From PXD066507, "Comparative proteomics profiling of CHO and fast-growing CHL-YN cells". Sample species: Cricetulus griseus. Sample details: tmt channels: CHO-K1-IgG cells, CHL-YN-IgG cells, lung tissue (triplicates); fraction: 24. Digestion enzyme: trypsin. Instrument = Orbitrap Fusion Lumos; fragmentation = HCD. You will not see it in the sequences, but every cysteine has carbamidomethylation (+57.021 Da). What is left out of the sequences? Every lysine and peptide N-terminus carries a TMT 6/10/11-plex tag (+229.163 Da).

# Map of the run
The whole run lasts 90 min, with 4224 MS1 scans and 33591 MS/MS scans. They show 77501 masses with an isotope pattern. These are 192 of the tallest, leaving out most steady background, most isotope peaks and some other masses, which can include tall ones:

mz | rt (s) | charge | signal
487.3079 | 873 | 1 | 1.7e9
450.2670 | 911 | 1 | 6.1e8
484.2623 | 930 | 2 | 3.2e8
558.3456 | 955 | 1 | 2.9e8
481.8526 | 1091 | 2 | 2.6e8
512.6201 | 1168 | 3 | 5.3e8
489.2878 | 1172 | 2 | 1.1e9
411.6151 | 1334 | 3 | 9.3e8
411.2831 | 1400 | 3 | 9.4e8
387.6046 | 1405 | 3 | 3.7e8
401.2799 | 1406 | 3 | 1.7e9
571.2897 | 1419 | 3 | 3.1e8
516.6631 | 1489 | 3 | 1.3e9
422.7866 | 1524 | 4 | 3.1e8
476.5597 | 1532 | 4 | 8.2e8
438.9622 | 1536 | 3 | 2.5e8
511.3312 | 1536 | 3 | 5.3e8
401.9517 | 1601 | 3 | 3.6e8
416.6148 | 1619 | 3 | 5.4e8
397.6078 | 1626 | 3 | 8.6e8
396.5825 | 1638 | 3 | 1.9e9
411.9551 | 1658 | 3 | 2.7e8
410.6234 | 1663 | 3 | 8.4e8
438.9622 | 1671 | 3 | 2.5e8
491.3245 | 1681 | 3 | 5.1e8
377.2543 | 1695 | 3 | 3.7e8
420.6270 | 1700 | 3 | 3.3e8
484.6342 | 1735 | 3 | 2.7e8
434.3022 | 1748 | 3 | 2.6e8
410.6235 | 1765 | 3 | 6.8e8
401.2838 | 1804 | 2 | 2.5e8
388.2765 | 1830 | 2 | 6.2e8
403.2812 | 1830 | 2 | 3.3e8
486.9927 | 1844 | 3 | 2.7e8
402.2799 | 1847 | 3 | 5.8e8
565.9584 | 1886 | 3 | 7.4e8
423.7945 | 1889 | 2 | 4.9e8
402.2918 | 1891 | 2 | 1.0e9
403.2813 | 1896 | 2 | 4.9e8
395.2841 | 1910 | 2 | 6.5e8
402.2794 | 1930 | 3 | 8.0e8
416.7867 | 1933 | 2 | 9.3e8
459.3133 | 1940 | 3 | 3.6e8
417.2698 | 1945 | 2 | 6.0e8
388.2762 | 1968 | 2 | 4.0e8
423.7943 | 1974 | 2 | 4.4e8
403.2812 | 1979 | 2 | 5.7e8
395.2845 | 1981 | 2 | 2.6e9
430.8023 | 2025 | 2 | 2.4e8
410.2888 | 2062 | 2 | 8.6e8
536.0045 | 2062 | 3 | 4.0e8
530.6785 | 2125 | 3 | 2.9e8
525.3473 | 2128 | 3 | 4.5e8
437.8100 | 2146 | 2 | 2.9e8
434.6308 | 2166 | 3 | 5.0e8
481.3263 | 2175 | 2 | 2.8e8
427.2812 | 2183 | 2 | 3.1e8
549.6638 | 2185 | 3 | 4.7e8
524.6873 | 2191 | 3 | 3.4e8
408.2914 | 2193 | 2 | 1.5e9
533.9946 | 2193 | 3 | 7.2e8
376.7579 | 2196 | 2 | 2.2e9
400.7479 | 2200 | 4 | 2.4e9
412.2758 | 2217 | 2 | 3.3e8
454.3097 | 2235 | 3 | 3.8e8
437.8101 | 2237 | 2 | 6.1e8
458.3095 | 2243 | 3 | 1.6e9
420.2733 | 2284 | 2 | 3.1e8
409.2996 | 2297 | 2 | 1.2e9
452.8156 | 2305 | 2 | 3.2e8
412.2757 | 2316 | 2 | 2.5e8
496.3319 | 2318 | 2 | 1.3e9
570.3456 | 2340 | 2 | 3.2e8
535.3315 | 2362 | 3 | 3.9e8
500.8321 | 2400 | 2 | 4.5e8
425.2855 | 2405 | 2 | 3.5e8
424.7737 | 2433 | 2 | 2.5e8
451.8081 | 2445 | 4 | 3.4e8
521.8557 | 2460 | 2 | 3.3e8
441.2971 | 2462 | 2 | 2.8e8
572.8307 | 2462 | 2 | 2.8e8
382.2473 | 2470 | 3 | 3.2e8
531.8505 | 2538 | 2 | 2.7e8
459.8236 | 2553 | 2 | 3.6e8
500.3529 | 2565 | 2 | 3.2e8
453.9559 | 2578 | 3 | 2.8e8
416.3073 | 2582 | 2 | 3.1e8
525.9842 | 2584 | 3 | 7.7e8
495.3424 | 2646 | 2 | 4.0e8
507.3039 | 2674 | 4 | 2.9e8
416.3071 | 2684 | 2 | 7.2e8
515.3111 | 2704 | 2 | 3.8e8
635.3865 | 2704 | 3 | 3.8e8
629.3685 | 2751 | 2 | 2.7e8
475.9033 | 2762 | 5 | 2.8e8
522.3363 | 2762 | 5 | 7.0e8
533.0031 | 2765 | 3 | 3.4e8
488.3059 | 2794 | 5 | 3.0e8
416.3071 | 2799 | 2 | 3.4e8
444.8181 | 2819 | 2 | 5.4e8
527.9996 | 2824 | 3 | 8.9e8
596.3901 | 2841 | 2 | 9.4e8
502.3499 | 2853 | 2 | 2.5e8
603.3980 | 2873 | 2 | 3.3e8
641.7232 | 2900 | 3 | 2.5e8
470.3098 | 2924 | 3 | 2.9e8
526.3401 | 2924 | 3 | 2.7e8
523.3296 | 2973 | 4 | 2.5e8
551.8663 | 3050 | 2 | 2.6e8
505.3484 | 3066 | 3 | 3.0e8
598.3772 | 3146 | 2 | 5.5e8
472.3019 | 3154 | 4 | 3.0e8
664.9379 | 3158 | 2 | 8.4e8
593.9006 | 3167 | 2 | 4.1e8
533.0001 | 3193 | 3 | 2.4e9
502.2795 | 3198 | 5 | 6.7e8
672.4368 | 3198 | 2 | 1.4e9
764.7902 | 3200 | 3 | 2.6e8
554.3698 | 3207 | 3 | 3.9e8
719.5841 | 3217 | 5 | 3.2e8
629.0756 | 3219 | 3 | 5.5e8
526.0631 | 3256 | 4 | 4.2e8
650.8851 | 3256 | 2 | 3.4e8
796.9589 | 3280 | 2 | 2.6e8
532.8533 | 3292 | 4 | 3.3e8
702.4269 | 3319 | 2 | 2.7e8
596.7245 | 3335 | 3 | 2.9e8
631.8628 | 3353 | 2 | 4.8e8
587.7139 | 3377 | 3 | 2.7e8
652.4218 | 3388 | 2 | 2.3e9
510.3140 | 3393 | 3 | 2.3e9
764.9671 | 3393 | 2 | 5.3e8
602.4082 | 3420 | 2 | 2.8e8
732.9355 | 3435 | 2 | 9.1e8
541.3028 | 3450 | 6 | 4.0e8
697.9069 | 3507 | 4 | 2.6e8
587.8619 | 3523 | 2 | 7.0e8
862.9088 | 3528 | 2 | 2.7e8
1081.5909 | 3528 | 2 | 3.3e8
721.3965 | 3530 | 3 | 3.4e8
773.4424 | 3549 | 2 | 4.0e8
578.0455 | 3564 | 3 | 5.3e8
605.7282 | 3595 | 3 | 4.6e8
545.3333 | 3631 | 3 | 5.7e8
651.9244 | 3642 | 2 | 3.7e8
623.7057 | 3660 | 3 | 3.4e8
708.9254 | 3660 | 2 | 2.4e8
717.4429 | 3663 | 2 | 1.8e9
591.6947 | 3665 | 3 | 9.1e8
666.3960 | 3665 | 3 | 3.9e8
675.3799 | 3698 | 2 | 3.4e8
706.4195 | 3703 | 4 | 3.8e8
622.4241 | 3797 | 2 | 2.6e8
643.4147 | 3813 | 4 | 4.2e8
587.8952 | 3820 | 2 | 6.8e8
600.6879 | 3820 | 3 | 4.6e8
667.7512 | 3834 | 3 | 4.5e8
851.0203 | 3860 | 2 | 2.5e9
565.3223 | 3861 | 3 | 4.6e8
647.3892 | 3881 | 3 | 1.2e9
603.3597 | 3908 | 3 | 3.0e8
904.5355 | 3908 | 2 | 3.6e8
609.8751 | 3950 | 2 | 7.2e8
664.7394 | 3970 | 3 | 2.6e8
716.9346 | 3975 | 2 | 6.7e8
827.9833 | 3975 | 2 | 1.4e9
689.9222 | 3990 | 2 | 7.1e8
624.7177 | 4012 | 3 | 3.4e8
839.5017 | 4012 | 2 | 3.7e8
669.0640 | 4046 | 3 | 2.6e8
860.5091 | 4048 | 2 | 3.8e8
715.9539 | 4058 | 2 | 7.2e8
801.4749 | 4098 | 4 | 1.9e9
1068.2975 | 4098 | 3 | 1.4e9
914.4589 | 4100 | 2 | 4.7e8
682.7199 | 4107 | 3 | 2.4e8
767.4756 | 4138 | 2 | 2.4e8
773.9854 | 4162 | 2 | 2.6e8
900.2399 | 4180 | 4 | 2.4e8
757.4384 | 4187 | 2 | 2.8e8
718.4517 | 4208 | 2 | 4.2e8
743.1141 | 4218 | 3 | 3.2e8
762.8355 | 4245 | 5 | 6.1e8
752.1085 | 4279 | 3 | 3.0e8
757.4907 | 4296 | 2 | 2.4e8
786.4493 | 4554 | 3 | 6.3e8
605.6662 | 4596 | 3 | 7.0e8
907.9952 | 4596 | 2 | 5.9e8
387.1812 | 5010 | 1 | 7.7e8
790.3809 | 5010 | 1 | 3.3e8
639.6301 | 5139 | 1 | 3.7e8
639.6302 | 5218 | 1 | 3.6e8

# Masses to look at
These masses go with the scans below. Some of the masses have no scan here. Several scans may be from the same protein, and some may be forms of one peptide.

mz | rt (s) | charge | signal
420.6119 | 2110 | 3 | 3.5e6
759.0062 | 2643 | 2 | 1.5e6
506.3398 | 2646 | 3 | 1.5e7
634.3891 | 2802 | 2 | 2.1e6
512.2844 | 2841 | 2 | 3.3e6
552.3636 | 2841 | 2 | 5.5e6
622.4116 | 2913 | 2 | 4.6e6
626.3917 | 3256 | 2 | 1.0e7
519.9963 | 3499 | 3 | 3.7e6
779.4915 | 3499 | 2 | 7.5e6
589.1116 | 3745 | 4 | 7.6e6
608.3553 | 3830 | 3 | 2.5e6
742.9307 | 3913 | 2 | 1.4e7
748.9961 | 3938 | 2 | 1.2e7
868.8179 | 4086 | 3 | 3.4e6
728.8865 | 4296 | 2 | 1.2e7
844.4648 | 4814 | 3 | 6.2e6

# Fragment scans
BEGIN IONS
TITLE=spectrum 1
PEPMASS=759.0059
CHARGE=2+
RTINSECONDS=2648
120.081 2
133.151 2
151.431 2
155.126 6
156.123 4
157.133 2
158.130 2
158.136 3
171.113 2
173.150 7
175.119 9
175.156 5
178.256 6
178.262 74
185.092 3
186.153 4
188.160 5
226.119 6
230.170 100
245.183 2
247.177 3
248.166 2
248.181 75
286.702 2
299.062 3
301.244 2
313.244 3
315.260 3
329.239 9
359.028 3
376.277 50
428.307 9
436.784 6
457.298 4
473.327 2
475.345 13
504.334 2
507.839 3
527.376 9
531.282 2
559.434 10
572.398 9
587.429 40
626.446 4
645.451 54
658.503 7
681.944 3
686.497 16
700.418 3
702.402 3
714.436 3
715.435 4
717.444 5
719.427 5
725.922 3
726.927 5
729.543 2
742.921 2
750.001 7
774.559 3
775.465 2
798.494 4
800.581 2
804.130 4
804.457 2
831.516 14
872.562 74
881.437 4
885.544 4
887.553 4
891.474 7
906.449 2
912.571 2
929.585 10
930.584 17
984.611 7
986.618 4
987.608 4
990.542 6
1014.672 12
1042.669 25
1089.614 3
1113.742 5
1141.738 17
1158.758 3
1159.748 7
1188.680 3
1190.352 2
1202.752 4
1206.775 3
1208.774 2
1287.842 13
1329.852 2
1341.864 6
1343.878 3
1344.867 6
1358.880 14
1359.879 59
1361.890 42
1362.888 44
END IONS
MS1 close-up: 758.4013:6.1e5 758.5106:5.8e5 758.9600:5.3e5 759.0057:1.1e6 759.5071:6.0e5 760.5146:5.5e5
Peak labels:
376.28: y1 +K
475.35: y2 +V
645.45: y4 +GL
831.52: y6 +AD
930.58: y7 +V
587.43: b1 +K
686.50: b2 +V
872.56: b4 +AD
436.78: b4^2
929.59: b5 +G
1042.67: b6 +L
1141.74: b7 +V
559.43: a1
658.50: a2
729.54: a3
1014.67: a6
1113.74: a7
750.00: p-H2O^2
230.17: cleaved tag
Putative IDs:
1. KVADGLVK | 0.98
From: Dynactin 3 (Dctn3, A0A3L7I3D1)

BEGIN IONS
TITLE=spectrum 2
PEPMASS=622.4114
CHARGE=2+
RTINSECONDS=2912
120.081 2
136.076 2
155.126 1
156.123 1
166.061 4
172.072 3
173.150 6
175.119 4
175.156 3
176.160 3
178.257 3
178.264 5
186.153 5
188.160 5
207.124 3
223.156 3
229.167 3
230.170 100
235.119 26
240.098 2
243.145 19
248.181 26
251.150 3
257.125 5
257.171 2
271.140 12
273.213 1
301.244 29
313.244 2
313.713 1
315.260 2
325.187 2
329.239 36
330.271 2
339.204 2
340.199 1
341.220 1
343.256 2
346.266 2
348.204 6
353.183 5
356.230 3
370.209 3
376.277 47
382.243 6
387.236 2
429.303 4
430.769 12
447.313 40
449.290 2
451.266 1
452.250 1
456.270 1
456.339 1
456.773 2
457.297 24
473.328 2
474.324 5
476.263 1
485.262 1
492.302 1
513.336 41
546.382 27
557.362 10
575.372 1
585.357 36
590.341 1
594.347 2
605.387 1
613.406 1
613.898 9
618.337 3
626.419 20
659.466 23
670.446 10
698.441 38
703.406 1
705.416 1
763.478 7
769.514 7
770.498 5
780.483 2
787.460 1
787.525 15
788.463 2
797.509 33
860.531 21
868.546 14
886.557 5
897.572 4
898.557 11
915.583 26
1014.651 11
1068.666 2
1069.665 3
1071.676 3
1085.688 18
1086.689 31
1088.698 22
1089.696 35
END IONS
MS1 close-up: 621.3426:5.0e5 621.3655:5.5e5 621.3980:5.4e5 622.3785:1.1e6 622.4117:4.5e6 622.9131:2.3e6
Peak labels:
376.28: y1 +K
447.31: y2 +A
546.38: y3 +V
659.47: y4 +L
787.53: y5 +Q
915.58: y6 +Q
329.24: b1 +V
457.30: b2 +Q
585.36: b3 +Q
698.44: b4 +L
797.51: b5 +V
868.55: b6 +A
770.50: y5-NH3
898.56: y6-NH3
780.48: b5-NH3
301.24: a1
429.30: a2
557.36: a3
670.45: a4
769.51: a5
613.41: p-H2O^2
613.90: p-NH3^2
257.13: internal QQ
341.22: internal QLV
370.21: internal QQL
230.17: cleaved tag
Putative IDs:
1. VQQLVAK | 0.99
From: Lipid droplet-regulating VLDL assembly factor AUP1 (Aup1, A0A8C2QH76)

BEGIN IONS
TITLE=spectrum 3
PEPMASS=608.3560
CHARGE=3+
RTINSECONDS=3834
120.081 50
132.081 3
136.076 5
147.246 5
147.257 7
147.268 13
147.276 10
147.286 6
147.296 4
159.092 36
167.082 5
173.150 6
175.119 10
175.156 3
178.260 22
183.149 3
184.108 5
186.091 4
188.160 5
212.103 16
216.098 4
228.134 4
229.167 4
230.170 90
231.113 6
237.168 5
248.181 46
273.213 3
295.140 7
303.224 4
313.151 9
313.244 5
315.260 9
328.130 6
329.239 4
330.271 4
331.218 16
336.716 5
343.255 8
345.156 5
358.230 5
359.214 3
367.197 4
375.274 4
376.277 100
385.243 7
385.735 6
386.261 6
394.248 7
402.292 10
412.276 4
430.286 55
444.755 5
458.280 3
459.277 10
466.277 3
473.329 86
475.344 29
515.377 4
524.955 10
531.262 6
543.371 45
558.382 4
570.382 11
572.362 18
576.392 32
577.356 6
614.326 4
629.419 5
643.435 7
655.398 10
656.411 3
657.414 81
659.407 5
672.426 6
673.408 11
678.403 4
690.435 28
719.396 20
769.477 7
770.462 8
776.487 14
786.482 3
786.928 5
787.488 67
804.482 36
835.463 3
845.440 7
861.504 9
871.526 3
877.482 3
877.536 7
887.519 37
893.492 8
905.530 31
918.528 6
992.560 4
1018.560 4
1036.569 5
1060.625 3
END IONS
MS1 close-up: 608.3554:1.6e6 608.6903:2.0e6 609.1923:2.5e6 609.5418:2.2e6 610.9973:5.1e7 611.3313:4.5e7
Peak labels:
376.28: y1 +K
475.34: y2 +V
576.39: y3 +T
690.44: y4 +N
787.49: y5 +P
394.25: y5^2
918.53: y6 +M
331.22: b1 +T
430.29: b2 +V
543.37: b3 +I
657.41: b4 +N
804.48: b5 +F
905.53: b6 +T
1036.57: b7 +M
558.38: y3-H2O
672.43: y4-H2O
673.41: y4-NH3
336.72: y4-H2O^2
769.48: y5-H2O
770.46: y5-NH3
385.24: y5-H2O^2
385.74: y5-NH3^2
412.28: b2-H2O
887.52: b6-H2O
1018.56: b7-H2O
303.22: a1
402.29: a2
515.38: a3
629.42: a4
776.49: a5
877.54: a6
184.11: internal PN-CO
212.10: internal PN
216.10: internal NT
228.13: internal IN
295.14: internal PNT-H2O
313.15: internal PNT
120.08: immonium F
230.17: cleaved tag
Putative IDs:
1. TVINFTMPNTVK | 0.99
From: Probable ATP-dependent RNA helicase DDX27 (Ddx27, A0A8C2M796)

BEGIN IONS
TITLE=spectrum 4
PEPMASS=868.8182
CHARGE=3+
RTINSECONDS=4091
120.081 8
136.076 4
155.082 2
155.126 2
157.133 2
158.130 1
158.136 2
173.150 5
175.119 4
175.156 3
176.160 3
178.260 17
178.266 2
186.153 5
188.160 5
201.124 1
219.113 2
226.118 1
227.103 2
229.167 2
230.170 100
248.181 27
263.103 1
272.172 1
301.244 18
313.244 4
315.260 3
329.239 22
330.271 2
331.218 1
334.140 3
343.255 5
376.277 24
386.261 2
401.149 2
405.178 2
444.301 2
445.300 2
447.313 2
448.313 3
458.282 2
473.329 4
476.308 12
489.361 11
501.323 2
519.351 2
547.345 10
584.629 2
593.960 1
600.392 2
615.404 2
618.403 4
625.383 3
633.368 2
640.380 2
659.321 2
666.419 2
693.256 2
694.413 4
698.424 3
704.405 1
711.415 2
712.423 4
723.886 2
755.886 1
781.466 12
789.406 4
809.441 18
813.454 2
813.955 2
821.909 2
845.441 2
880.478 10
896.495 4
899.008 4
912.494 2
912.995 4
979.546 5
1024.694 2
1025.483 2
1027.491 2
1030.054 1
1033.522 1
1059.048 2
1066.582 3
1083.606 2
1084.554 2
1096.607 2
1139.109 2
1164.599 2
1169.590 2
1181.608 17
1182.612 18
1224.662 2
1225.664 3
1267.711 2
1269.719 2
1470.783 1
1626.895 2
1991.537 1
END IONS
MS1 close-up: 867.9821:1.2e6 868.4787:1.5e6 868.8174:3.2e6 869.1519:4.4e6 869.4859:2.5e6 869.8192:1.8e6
Peak labels:
376.28: y1 +K
489.36: y2 +L
618.40: y3 +E
781.47: y4 +Y
896.50: y5 +D
1084.55: y7 +GM
1181.61: y8 +P
813.45: y10^2 +SK
329.24: b1 +V
476.31: b2 +F
547.35: b3 +A
694.41: b4 +F
809.44: b5 +D
880.48: b6 +A
979.55: b7 +V
1066.58: b8 +S
712.42: b9^2 +K
912.49: b13^2
600.39: y3-H2O
301.24: a1
448.31: a2
519.35: a3
666.42: a4
334.14: internal AFD
401.15: internal PGMD
405.18: internal AFDA
615.40: internal AVSK
693.26: internal PGMDYE
120.08: immonium F
136.08: immonium Y
230.17: cleaved tag
813.96: y10^2 13C
913.00: b13^2 13C
1182.61: y8 13C
Putative IDs:
1. VFAFDAVSKPGMDYELK | 0.99
From: LOW QUALITY PROTEIN: probable E3 ubiquitin-protein ligase IRF2BPL (Irf2bpl, A0A9J7G4F0)

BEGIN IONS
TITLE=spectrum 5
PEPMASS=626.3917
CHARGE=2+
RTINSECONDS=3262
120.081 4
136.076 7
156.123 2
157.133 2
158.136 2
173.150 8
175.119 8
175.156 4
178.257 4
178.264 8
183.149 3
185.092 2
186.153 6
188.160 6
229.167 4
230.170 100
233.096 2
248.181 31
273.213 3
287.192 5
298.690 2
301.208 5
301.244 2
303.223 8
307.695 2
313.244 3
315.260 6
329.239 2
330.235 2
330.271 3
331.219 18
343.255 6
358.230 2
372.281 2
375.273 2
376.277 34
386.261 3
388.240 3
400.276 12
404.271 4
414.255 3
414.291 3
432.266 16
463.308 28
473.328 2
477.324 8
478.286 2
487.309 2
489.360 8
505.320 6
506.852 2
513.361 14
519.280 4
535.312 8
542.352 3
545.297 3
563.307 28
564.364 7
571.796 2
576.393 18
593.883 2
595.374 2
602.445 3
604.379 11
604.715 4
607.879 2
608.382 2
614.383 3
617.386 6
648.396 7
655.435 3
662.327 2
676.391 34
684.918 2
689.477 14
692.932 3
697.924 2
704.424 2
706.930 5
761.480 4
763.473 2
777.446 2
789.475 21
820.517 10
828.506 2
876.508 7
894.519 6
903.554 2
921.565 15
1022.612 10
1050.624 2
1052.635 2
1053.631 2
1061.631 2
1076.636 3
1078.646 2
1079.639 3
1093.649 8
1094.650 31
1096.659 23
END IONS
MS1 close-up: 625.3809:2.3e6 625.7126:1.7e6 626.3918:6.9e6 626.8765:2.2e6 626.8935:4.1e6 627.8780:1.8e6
Peak labels:
376.28: y1 +K
463.31: y2 +S
576.39: y3 +L
689.48: y4 +L
820.52: y5 +M
921.57: y6 +T
331.22: b1 +T
432.27: b2 +T
563.31: b3 +M
676.39: b4 +L
789.48: b5 +L
876.51: b6 +S
903.55: y6-H2O
414.26: b2-H2O
545.30: b3-H2O
303.22: a1
404.27: a2
535.31: a3
648.40: a4
761.48: a5
617.39: p-H2O^2
230.17: cleaved tag
Putative IDs:
1. TTMLLSK | 0.99
From: Dynactin 3 (Dctn3, A0A3L7I3D1)

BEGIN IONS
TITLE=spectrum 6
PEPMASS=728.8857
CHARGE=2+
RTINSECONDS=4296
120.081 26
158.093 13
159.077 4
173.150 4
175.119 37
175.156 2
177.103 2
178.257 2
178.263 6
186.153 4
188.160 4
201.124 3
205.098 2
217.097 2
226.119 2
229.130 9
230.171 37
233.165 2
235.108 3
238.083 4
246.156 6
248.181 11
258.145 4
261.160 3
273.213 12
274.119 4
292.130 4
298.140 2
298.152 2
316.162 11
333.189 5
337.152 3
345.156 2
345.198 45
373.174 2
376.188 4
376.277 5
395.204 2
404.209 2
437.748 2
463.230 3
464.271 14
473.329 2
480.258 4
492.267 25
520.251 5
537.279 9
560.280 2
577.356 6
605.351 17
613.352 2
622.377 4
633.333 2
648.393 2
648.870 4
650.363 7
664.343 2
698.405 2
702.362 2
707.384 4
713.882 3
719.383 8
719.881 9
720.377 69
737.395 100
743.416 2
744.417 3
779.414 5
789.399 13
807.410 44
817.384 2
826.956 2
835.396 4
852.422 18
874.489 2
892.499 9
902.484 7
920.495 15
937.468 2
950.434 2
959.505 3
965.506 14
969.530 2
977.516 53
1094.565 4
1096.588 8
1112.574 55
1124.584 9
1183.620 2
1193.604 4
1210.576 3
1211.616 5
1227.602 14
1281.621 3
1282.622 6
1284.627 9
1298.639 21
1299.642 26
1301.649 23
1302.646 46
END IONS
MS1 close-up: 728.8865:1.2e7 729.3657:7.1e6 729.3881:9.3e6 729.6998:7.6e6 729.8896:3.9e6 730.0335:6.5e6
Peak labels:
175.12: y1 +R
246.16: y2 +A
333.19: y3 +S
480.26: y4 +F
537.28: y5 +G
650.36: y6 +L
737.40: y7 +S
852.42: y8 +D
965.51: y9 +L
1112.57: y10 +F
345.20: b1 +D
492.27: b2 +F
605.35: b3 +L
720.38: b4 +D
807.41: b5 +S
920.50: b6 +L
977.52: b7 +G
1124.58: b8 +F
1211.62: b9 +S
158.09: y1-NH3
229.13: y2-NH3
316.16: y3-NH3
463.23: y4-NH3
520.25: y5-NH3
633.33: y6-NH3
719.38: y7-H2O
835.40: y8-NH3
1094.57: y10-H2O
702.36: b4-H2O
789.40: b5-H2O
902.48: b6-H2O
959.51: b7-H2O
1193.60: b9-H2O
464.27: a2
577.36: a3
779.41: a5
892.50: a6
1096.59: a8
1183.62: a9
719.88: p-H2O^2
159.08: internal SA
177.10: internal GF-CO
201.12: internal SL
205.10: internal GF
217.10: internal FS-H2O
233.17: internal FL-CO
235.11: internal FS
258.15: internal SLG
261.16: internal FL
274.12: internal GFS-H2O
292.13: internal GFS
373.17: internal DSLG
376.19: internal FLD
120.08: immonium F
230.17: cleaved tag
Putative IDs:
1. DFLDSLGFSAR | 0.99
From: Thymidylate synthase (Tyms, G3IFY1)

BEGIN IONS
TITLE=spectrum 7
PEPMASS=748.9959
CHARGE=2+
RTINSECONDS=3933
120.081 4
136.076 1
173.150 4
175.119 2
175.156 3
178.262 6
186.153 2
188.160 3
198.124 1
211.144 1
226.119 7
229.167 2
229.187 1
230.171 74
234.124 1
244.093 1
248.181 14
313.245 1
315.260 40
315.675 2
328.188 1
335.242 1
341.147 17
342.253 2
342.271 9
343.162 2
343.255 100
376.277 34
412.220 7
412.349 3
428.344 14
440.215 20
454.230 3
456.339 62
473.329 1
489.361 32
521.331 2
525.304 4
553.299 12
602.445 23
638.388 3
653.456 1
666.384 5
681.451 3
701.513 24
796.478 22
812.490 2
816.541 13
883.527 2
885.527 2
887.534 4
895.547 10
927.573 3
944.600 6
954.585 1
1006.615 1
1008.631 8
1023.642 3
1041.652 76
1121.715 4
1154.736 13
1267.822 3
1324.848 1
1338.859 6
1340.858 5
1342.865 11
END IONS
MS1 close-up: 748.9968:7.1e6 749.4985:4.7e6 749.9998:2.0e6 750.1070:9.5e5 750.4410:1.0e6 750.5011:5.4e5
Peak labels:
376.28: y1 +K
489.36: y2 +L
602.45: y3 +I
701.51: y4 +V
816.54: y5 +D
944.60: y6 +Q
1041.65: y7 +P
521.33: y7^2
1154.74: y8 +I
343.26: b1 +I
456.34: b2 +I
681.45: b4 +PQ
796.48: b5 +D
895.55: b6 +V
1008.63: b7 +I
1121.72: b8 +L
927.57: y6-NH3
1023.64: y7-H2O
315.26: a1
428.34: a2
653.46: a4
198.12: internal PQ-CO
211.14: internal IP
226.12: internal PQ
244.09: internal QD
328.19: internal DVI
341.15: internal PQD
343.16: internal QDV
440.22: internal PQDV
454.23: internal IPQD
553.30: internal PQDVI
666.38: internal PQDVIL
230.17: cleaved tag
Putative IDs:
1. IIPQDVILK | 0.99
From: Probable ATP-dependent RNA helicase DDX27 (Ddx27, A0A8C2M796)

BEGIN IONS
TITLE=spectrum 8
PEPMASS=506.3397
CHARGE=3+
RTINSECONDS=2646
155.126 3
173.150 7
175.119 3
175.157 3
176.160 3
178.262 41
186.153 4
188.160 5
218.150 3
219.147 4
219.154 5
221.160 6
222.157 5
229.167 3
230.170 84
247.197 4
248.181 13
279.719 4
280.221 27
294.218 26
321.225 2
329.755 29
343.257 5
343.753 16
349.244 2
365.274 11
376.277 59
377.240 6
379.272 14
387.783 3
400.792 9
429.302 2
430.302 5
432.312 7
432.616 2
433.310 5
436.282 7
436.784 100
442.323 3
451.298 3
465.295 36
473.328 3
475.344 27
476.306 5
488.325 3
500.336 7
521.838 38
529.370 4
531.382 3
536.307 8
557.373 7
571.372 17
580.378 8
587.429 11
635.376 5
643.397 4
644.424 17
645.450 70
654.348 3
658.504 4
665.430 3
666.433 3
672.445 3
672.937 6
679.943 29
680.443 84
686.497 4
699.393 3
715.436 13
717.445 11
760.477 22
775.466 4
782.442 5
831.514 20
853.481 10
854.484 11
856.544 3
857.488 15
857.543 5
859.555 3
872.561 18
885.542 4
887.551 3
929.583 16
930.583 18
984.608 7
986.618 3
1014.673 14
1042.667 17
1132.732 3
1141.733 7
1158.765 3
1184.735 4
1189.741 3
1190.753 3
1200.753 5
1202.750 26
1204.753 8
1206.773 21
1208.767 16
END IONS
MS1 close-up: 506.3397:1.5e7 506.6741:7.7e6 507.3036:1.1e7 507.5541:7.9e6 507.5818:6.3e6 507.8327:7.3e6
The same neutral mass as scan 1, in a different charge state and at about the same time. Shared peaks include scan 1's b5, b6, b7, y1, y2, y4, y6 and y7.
Peak labels:
376.28: y1 +K
475.34: y2 +V
645.45: y4 +GL
760.48: y5 +D
831.51: y6 +A
930.58: y7 +V
587.43: b1 +K
294.22: b1^2
686.50: b2 +V
343.75: b2^2
379.27: b3^2 +A
872.56: b4 +D
436.78: b4^2
929.58: b5 +G
465.30: b5^2
1042.67: b6 +L
521.84: b6^2
1141.73: b7 +V
571.37: b7^2
658.50: a2
1014.67: a6
500.34: p-H2O^3
230.17: cleaved tag
Putative IDs:
1. KVADGLVK | 0.99
From: Dynactin 3 (Dctn3, A0A3L7I3D1)

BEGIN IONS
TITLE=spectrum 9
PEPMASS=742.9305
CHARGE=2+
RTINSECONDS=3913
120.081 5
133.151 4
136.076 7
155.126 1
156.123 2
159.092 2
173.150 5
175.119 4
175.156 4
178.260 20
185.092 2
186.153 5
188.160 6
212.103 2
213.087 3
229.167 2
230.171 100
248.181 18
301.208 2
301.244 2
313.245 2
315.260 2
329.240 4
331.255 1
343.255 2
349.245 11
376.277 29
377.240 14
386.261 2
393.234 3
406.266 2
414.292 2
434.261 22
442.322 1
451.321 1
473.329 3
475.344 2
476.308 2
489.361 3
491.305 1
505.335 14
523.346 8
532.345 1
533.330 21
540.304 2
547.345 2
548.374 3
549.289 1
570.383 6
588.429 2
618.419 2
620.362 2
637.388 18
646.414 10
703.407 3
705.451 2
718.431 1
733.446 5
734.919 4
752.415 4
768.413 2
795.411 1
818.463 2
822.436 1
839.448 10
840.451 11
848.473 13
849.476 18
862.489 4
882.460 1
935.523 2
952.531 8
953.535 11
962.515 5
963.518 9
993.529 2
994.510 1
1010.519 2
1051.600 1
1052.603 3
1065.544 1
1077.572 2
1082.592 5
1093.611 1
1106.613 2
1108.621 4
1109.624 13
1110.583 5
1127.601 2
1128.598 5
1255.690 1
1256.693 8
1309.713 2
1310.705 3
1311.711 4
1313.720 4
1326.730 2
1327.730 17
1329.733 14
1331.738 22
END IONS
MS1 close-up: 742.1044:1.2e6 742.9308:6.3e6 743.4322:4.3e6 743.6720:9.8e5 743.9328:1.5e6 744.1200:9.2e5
Peak labels:
376.28: y1 +K
523.35: y2 +F
637.39: y3 +N
752.42: y4 +D
839.45: y5 +S
952.53: y6 +L
1051.60: y7 +V
1108.62: y8 +G
377.24: b1 +F
434.26: b2 +G
533.33: b3 +V
646.41: b4 +L
733.45: b5 +S
848.47: b6 +D
962.52: b7 +N
620.36: y3-NH3
349.25: a1
406.27: a2
505.34: a3
618.42: a4
705.45: a5
120.08: immonium F
230.17: cleaved tag
Putative IDs:
1. FGVLSDNFK | 0.99
From: Amidophosphoribosyltransferase (Ppat, A0A061IN58)

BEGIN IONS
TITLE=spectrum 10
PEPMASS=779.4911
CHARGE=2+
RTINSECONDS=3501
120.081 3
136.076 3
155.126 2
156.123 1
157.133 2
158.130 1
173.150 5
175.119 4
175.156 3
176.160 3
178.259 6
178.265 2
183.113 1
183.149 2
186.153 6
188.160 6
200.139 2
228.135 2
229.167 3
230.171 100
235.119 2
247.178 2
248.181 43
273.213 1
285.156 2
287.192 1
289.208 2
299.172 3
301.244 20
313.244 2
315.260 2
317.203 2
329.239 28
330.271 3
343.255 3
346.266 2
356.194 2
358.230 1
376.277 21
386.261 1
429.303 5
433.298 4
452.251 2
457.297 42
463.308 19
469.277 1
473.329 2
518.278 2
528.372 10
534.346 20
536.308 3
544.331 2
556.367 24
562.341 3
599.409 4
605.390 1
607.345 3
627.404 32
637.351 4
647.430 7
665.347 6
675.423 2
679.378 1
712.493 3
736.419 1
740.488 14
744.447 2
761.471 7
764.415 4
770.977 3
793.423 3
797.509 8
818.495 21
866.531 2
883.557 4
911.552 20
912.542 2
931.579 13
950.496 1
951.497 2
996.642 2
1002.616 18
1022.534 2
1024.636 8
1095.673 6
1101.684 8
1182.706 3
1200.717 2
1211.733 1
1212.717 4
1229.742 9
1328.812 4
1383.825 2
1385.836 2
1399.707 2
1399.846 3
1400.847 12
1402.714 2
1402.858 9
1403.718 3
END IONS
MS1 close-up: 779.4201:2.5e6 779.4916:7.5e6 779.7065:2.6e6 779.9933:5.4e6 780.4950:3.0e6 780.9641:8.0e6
Peak labels:
376.28: y1 +K
463.31: y2 +S
534.35: y3 +A
647.43: y4 +I
761.47: y5 +N
818.50: y6 +G
931.58: y7 +L
1002.62: y8 +A
1101.68: y9 +V
1229.74: y10 +Q
329.24: b1 +V
457.30: b2 +Q
556.37: b3 +V
627.40: b4 +A
740.49: b5 +L
797.51: b6 +G
911.55: b7 +N
1024.64: b8 +I
1095.67: b9 +A
1182.71: b10 +S
744.45: y5-NH3
1211.73: y10-H2O
1212.72: y10-NH3
301.24: a1
429.30: a2
528.37: a3
599.41: a4
712.49: a5
883.56: a7
996.64: a8
770.98: p-NH3^2
200.14: internal QV-CO
228.14: internal QV
285.16: internal LGN
299.17: internal QVA
356.19: internal ALGN
230.17: cleaved tag
Putative IDs:
1. VQVALGNIASK | 0.99
From: Dynactin 3 (Dctn3, A0A3L7I3D1)

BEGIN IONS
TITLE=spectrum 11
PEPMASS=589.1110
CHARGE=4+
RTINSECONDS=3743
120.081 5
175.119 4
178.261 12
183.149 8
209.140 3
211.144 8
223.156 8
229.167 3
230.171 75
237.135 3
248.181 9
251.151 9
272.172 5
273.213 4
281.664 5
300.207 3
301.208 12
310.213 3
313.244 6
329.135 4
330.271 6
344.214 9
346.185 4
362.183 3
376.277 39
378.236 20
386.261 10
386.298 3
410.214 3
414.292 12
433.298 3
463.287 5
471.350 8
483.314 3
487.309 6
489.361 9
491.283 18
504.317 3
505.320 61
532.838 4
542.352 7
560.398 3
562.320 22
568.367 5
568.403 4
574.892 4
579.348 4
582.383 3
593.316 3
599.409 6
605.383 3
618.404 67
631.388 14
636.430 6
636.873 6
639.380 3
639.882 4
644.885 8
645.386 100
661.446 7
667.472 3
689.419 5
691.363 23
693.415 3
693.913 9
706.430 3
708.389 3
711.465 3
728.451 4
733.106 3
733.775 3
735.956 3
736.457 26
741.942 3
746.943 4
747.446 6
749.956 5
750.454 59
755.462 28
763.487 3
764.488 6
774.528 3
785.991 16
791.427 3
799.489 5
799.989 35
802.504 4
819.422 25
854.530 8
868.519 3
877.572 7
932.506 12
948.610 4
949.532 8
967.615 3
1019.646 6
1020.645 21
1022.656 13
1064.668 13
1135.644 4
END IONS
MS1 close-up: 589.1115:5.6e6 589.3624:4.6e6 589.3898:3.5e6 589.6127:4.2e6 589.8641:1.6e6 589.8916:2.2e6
Peak labels:
376.28: y1 +K
505.32: y2 +E
618.40: y3 +L
755.46: y4 +H
378.24: y4^2
854.53: y5 +V
967.62: y6 +L
1064.67: y7 +P
532.84: y7^2
711.47: y8^2 +K
344.21: b1 +N
491.28: b2 +F
562.32: b3 +A
691.36: b4 +E
819.42: b5 +Q
932.51: b6 +L
645.39: b7^2 +K
693.91: b8^2 +P
750.45: b9^2 +L
799.99: b10^2 +V
868.52: b11^2 +H
579.35: b11^3
487.31: y2-H2O
636.87: b7-NH3^2
741.94: b9-NH3^2
463.29: a2
791.43: a5
183.15: internal PL-CO
209.14: internal VH-CO
211.14: internal PL
223.16: internal HL-CO
237.14: internal VH
251.15: internal HL
310.21: internal PLV
471.35: internal LK
568.40: internal LKP
599.41: internal QLK
667.47: internal KPLV
728.45: internal EQLK
120.08: immonium F
230.17: cleaved tag
Putative IDs:
1. NFAEQLKPLVHLEK | 0.99
From: Mediator of RNA polymerase II transcription subunit 18 (Med18, G3H1Z1)

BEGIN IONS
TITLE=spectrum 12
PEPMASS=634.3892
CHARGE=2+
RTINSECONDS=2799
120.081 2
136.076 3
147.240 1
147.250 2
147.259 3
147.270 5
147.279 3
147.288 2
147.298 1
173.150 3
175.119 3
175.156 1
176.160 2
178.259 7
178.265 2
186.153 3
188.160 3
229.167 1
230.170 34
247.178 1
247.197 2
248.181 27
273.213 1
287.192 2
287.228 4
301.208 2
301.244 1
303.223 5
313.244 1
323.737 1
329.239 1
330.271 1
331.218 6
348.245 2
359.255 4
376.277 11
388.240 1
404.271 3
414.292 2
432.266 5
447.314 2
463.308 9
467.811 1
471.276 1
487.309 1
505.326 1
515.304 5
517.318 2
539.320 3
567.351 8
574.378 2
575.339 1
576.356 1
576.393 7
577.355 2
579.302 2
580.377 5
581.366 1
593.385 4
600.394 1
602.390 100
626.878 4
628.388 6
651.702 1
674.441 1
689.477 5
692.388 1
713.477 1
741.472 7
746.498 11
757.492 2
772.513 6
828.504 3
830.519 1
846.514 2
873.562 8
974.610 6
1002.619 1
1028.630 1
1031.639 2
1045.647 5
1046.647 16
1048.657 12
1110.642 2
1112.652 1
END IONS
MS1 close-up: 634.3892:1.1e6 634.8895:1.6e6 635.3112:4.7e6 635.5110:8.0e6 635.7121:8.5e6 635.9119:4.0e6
Relative to scan 5, this peptide measures about 15.99 Da heavier. Shared peaks include that scan's b1, b2, y1, y2, y3 and y4. Moved by the same mass: that scan's b3 to 579.30, b4 to 692.39.
Peak labels:
376.28: y1 +K
463.31: y2 +S
576.39: y3 +L
689.48: y4 +L
331.22: b1 +T
432.27: b2 +T
579.30: b3 +M[Oxidation]
692.39: b4 +L
772.51: y5-CH4SO
873.56: y6-CH4SO
515.30: b3-CH4SO
628.39: b4-CH4SO
741.47: b5-CH4SO
828.50: b6-CH4SO
303.22: a1
404.27: a2
602.39: p-CH4SO^2
230.17: cleaved tag
Putative IDs:
1. TTM[Oxidation]LLSK | 0.90
From: Dynactin 3 (Dctn3, A0A3L7I3D1)

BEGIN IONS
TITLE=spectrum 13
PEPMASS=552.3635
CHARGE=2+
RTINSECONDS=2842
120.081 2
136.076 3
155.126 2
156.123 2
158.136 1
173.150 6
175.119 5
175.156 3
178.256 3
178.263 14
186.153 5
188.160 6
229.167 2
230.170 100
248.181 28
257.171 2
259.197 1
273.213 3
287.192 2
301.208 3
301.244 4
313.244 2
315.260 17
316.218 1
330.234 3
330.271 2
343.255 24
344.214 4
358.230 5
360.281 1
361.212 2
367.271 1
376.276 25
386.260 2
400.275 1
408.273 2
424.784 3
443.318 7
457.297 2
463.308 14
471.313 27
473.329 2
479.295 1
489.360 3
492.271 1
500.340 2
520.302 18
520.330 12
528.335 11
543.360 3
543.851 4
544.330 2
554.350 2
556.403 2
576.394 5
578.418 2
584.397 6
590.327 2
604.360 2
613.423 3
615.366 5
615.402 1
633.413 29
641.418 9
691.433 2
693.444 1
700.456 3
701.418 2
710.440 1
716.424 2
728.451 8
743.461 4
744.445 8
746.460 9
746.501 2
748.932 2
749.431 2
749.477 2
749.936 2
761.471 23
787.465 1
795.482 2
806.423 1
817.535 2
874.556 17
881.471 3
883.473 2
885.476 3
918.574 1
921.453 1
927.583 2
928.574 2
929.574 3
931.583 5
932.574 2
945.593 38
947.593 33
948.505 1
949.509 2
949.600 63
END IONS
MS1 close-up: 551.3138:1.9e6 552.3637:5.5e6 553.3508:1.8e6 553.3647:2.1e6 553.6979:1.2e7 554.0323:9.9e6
Peak labels:
376.28: y1 +K
463.31: y2 +S
576.39: y3 +I
633.41: y4 +G
761.47: y6 +GA
343.26: b1 +L
400.28: b2 +G
471.31: b3 +A
528.34: b4 +G
641.42: b5 +I
728.45: b6 +S
615.40: y4-H2O
344.21: y5-NH3^2
743.46: y6-H2O
744.45: y6-NH3
710.44: b6-H2O
315.26: a1
443.32: a3
500.34: a4
613.42: a5
700.46: a6
543.36: p-H2O^2
543.85: p-NH3^2
230.17: cleaved tag
Putative IDs:
1. LGAGISK | 0.75
2. other | 0.25
From: RAS protein activator like-3 (H671_5g15143, A0A061I2V8), if the peptide is right

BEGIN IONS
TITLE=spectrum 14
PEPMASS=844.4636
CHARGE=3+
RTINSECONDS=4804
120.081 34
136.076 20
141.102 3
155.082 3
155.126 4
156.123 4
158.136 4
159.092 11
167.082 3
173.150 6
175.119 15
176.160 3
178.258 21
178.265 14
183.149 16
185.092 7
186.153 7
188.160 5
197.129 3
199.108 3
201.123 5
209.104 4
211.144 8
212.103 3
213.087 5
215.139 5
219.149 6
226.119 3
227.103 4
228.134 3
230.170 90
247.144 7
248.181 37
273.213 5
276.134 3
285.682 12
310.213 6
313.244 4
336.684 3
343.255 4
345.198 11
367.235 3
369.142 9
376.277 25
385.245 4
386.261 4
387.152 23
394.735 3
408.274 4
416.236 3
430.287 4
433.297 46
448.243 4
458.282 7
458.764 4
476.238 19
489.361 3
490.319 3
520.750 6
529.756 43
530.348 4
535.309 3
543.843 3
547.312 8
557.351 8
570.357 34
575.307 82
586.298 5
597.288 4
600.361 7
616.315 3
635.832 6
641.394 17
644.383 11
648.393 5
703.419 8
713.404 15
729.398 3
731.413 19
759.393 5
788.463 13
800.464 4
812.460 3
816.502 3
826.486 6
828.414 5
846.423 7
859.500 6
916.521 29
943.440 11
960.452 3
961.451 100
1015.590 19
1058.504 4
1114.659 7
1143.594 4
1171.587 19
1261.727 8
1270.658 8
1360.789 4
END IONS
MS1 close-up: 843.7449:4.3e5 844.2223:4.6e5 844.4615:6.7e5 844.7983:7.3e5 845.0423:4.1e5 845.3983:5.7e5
Peak labels:
376.28: y1 +K
433.30: y2 +G
570.36: y3 +H
285.68: y3^2
641.39: y4 +A
788.46: y5 +F
394.74: y5^2
859.50: y6 +A
916.52: y7 +G
458.76: y7^2
1015.59: y8 +V
1114.66: y9 +V
1261.73: y10 +F
1360.79: y11 +V
345.20: b1 +D
476.24: b2 +M
575.31: b3 +V
759.39: b5 +PS
846.42: b6 +S
961.45: b7 +D
1058.50: b8 +P
1171.59: b9 +I
1270.66: b10 +V
828.41: b6-H2O
943.44: b7-H2O
448.24: a2
547.31: a3
1143.59: a9
167.08: internal PS-H2O
183.15: internal PI-CO
185.09: internal PS
197.13: internal VP
209.10: internal AH
211.14: internal PI
213.09: internal DP
219.15: internal VF-CO
228.13: internal VGA
247.14: internal VF
276.13: internal GAF
310.21: internal PIV
387.15: internal PSSD
597.29: internal PSSDPI
120.08: immonium F
230.17: cleaved tag
Putative IDs:
1. DMVPSSDPIVFVVGAFAHGK | 0.99
From: 18S rRNA (pseudouridine(1248)-N1)-methyltransferase (Emg1, G3GUQ7)

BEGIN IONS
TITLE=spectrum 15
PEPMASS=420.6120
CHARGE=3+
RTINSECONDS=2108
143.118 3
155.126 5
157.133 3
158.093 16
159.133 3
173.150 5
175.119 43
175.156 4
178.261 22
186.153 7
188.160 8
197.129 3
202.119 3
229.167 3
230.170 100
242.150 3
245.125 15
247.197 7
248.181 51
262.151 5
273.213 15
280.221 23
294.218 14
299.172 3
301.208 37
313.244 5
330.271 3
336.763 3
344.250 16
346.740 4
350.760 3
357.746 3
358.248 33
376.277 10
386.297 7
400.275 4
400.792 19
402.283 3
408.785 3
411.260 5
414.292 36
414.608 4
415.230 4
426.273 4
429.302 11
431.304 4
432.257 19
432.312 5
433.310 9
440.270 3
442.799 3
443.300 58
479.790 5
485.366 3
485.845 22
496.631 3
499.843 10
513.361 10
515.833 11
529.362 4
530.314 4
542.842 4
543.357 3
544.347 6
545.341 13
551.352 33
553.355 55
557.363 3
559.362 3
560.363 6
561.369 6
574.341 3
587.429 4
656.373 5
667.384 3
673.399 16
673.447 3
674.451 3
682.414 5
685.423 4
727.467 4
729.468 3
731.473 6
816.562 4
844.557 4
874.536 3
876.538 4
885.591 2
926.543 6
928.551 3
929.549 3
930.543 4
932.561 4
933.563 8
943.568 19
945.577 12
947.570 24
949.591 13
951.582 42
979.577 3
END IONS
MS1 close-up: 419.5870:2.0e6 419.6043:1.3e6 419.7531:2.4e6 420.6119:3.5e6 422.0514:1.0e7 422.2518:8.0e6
Peak labels:
175.12: y1 +R
262.15: y2 +S
432.26: y4 +GL
545.34: y5 +L
673.40: y6 +Q
587.43: b1 +K
294.22: b1^2
358.25: b2^2 +Q
885.59: b4 +LG
443.30: b4^2
499.84: b5^2 +L
543.36: b6^2 +S
158.09: y1-NH3
245.13: y2-NH3
415.23: y4-NH3
656.37: y6-NH3
414.61: p-H2O^3
299.17: internal QLG
230.17: cleaved tag
Putative IDs:
1. KQLGLSR | 0.90
From: Probable ATP-dependent RNA helicase DDX27 (Ddx27, A0A8C2M796)

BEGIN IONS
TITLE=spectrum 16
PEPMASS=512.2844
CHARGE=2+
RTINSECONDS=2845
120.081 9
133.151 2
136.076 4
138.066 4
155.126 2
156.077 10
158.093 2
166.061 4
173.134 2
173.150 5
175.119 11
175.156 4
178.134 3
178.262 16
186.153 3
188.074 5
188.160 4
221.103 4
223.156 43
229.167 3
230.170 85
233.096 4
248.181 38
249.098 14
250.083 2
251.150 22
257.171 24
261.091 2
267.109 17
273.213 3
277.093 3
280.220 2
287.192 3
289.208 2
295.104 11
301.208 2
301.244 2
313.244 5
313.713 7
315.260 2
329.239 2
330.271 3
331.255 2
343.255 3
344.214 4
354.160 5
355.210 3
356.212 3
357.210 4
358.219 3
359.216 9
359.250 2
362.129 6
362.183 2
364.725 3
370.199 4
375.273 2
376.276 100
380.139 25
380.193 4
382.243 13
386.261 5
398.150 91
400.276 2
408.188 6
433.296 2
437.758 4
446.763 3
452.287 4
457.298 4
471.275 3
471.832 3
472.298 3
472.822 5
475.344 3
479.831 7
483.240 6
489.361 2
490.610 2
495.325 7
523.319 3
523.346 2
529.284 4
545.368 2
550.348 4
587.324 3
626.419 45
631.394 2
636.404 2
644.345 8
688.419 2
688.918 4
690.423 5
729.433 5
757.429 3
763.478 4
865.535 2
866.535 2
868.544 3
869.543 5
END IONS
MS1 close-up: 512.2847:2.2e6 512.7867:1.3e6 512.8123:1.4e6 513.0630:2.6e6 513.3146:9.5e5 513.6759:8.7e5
Peak labels: none
Putative IDs: unassigned

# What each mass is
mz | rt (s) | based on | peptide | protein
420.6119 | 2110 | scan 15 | KQLGLSR | Ddx27
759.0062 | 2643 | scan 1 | KVADGLVK | Dctn3
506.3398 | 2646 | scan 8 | KVADGLVK | Dctn3
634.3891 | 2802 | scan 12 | TTM[Oxidation]LLSK | Dctn3
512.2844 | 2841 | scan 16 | unknown | -
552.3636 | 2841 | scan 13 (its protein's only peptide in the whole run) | LGAGISK (uncertain) | RAS protein activator like-3 (A0A061I2V8), if the peptide is right (rests on one peptide)
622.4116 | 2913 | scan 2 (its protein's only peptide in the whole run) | VQQLVAK | Aup1 (rests on one peptide)
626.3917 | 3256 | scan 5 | TTMLLSK | Dctn3
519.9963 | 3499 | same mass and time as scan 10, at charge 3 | VQVALGNIASK | Dctn3
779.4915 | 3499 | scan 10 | VQVALGNIASK | Dctn3
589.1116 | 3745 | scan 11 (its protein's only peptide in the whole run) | NFAEQLKPLVHLEK | Med18 (rests on one peptide)
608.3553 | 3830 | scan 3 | TVINFTMPNTVK | Ddx27
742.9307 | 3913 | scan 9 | FGVLSDNFK | Ppat
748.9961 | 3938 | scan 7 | IIPQDVILK | Ddx27
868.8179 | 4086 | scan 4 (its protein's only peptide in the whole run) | VFAFDAVSKPGMDYELK | Irf2bpl (rests on one peptide)
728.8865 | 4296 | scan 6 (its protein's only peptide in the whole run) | DFLDSLGFSAR | Tyms (rests on one peptide)
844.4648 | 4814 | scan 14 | DMVPSSDPIVFVVGAFAHGK | Emg1

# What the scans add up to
- Scans 1, 5, 8, 10 and 12: 3 peptides of Dynactin 3 (Dctn3, A0A3L7I3D1). These scans cover residues 32-50 and 157-163 of its 186 residues.
- Scans 3, 7 and 15: 3 peptides of Probable ATP-dependent RNA helicase DDX27 (Ddx27, A0A8C2M796). These scans cover residues 527-538, 583-591 and 766-772 of its 788 residues.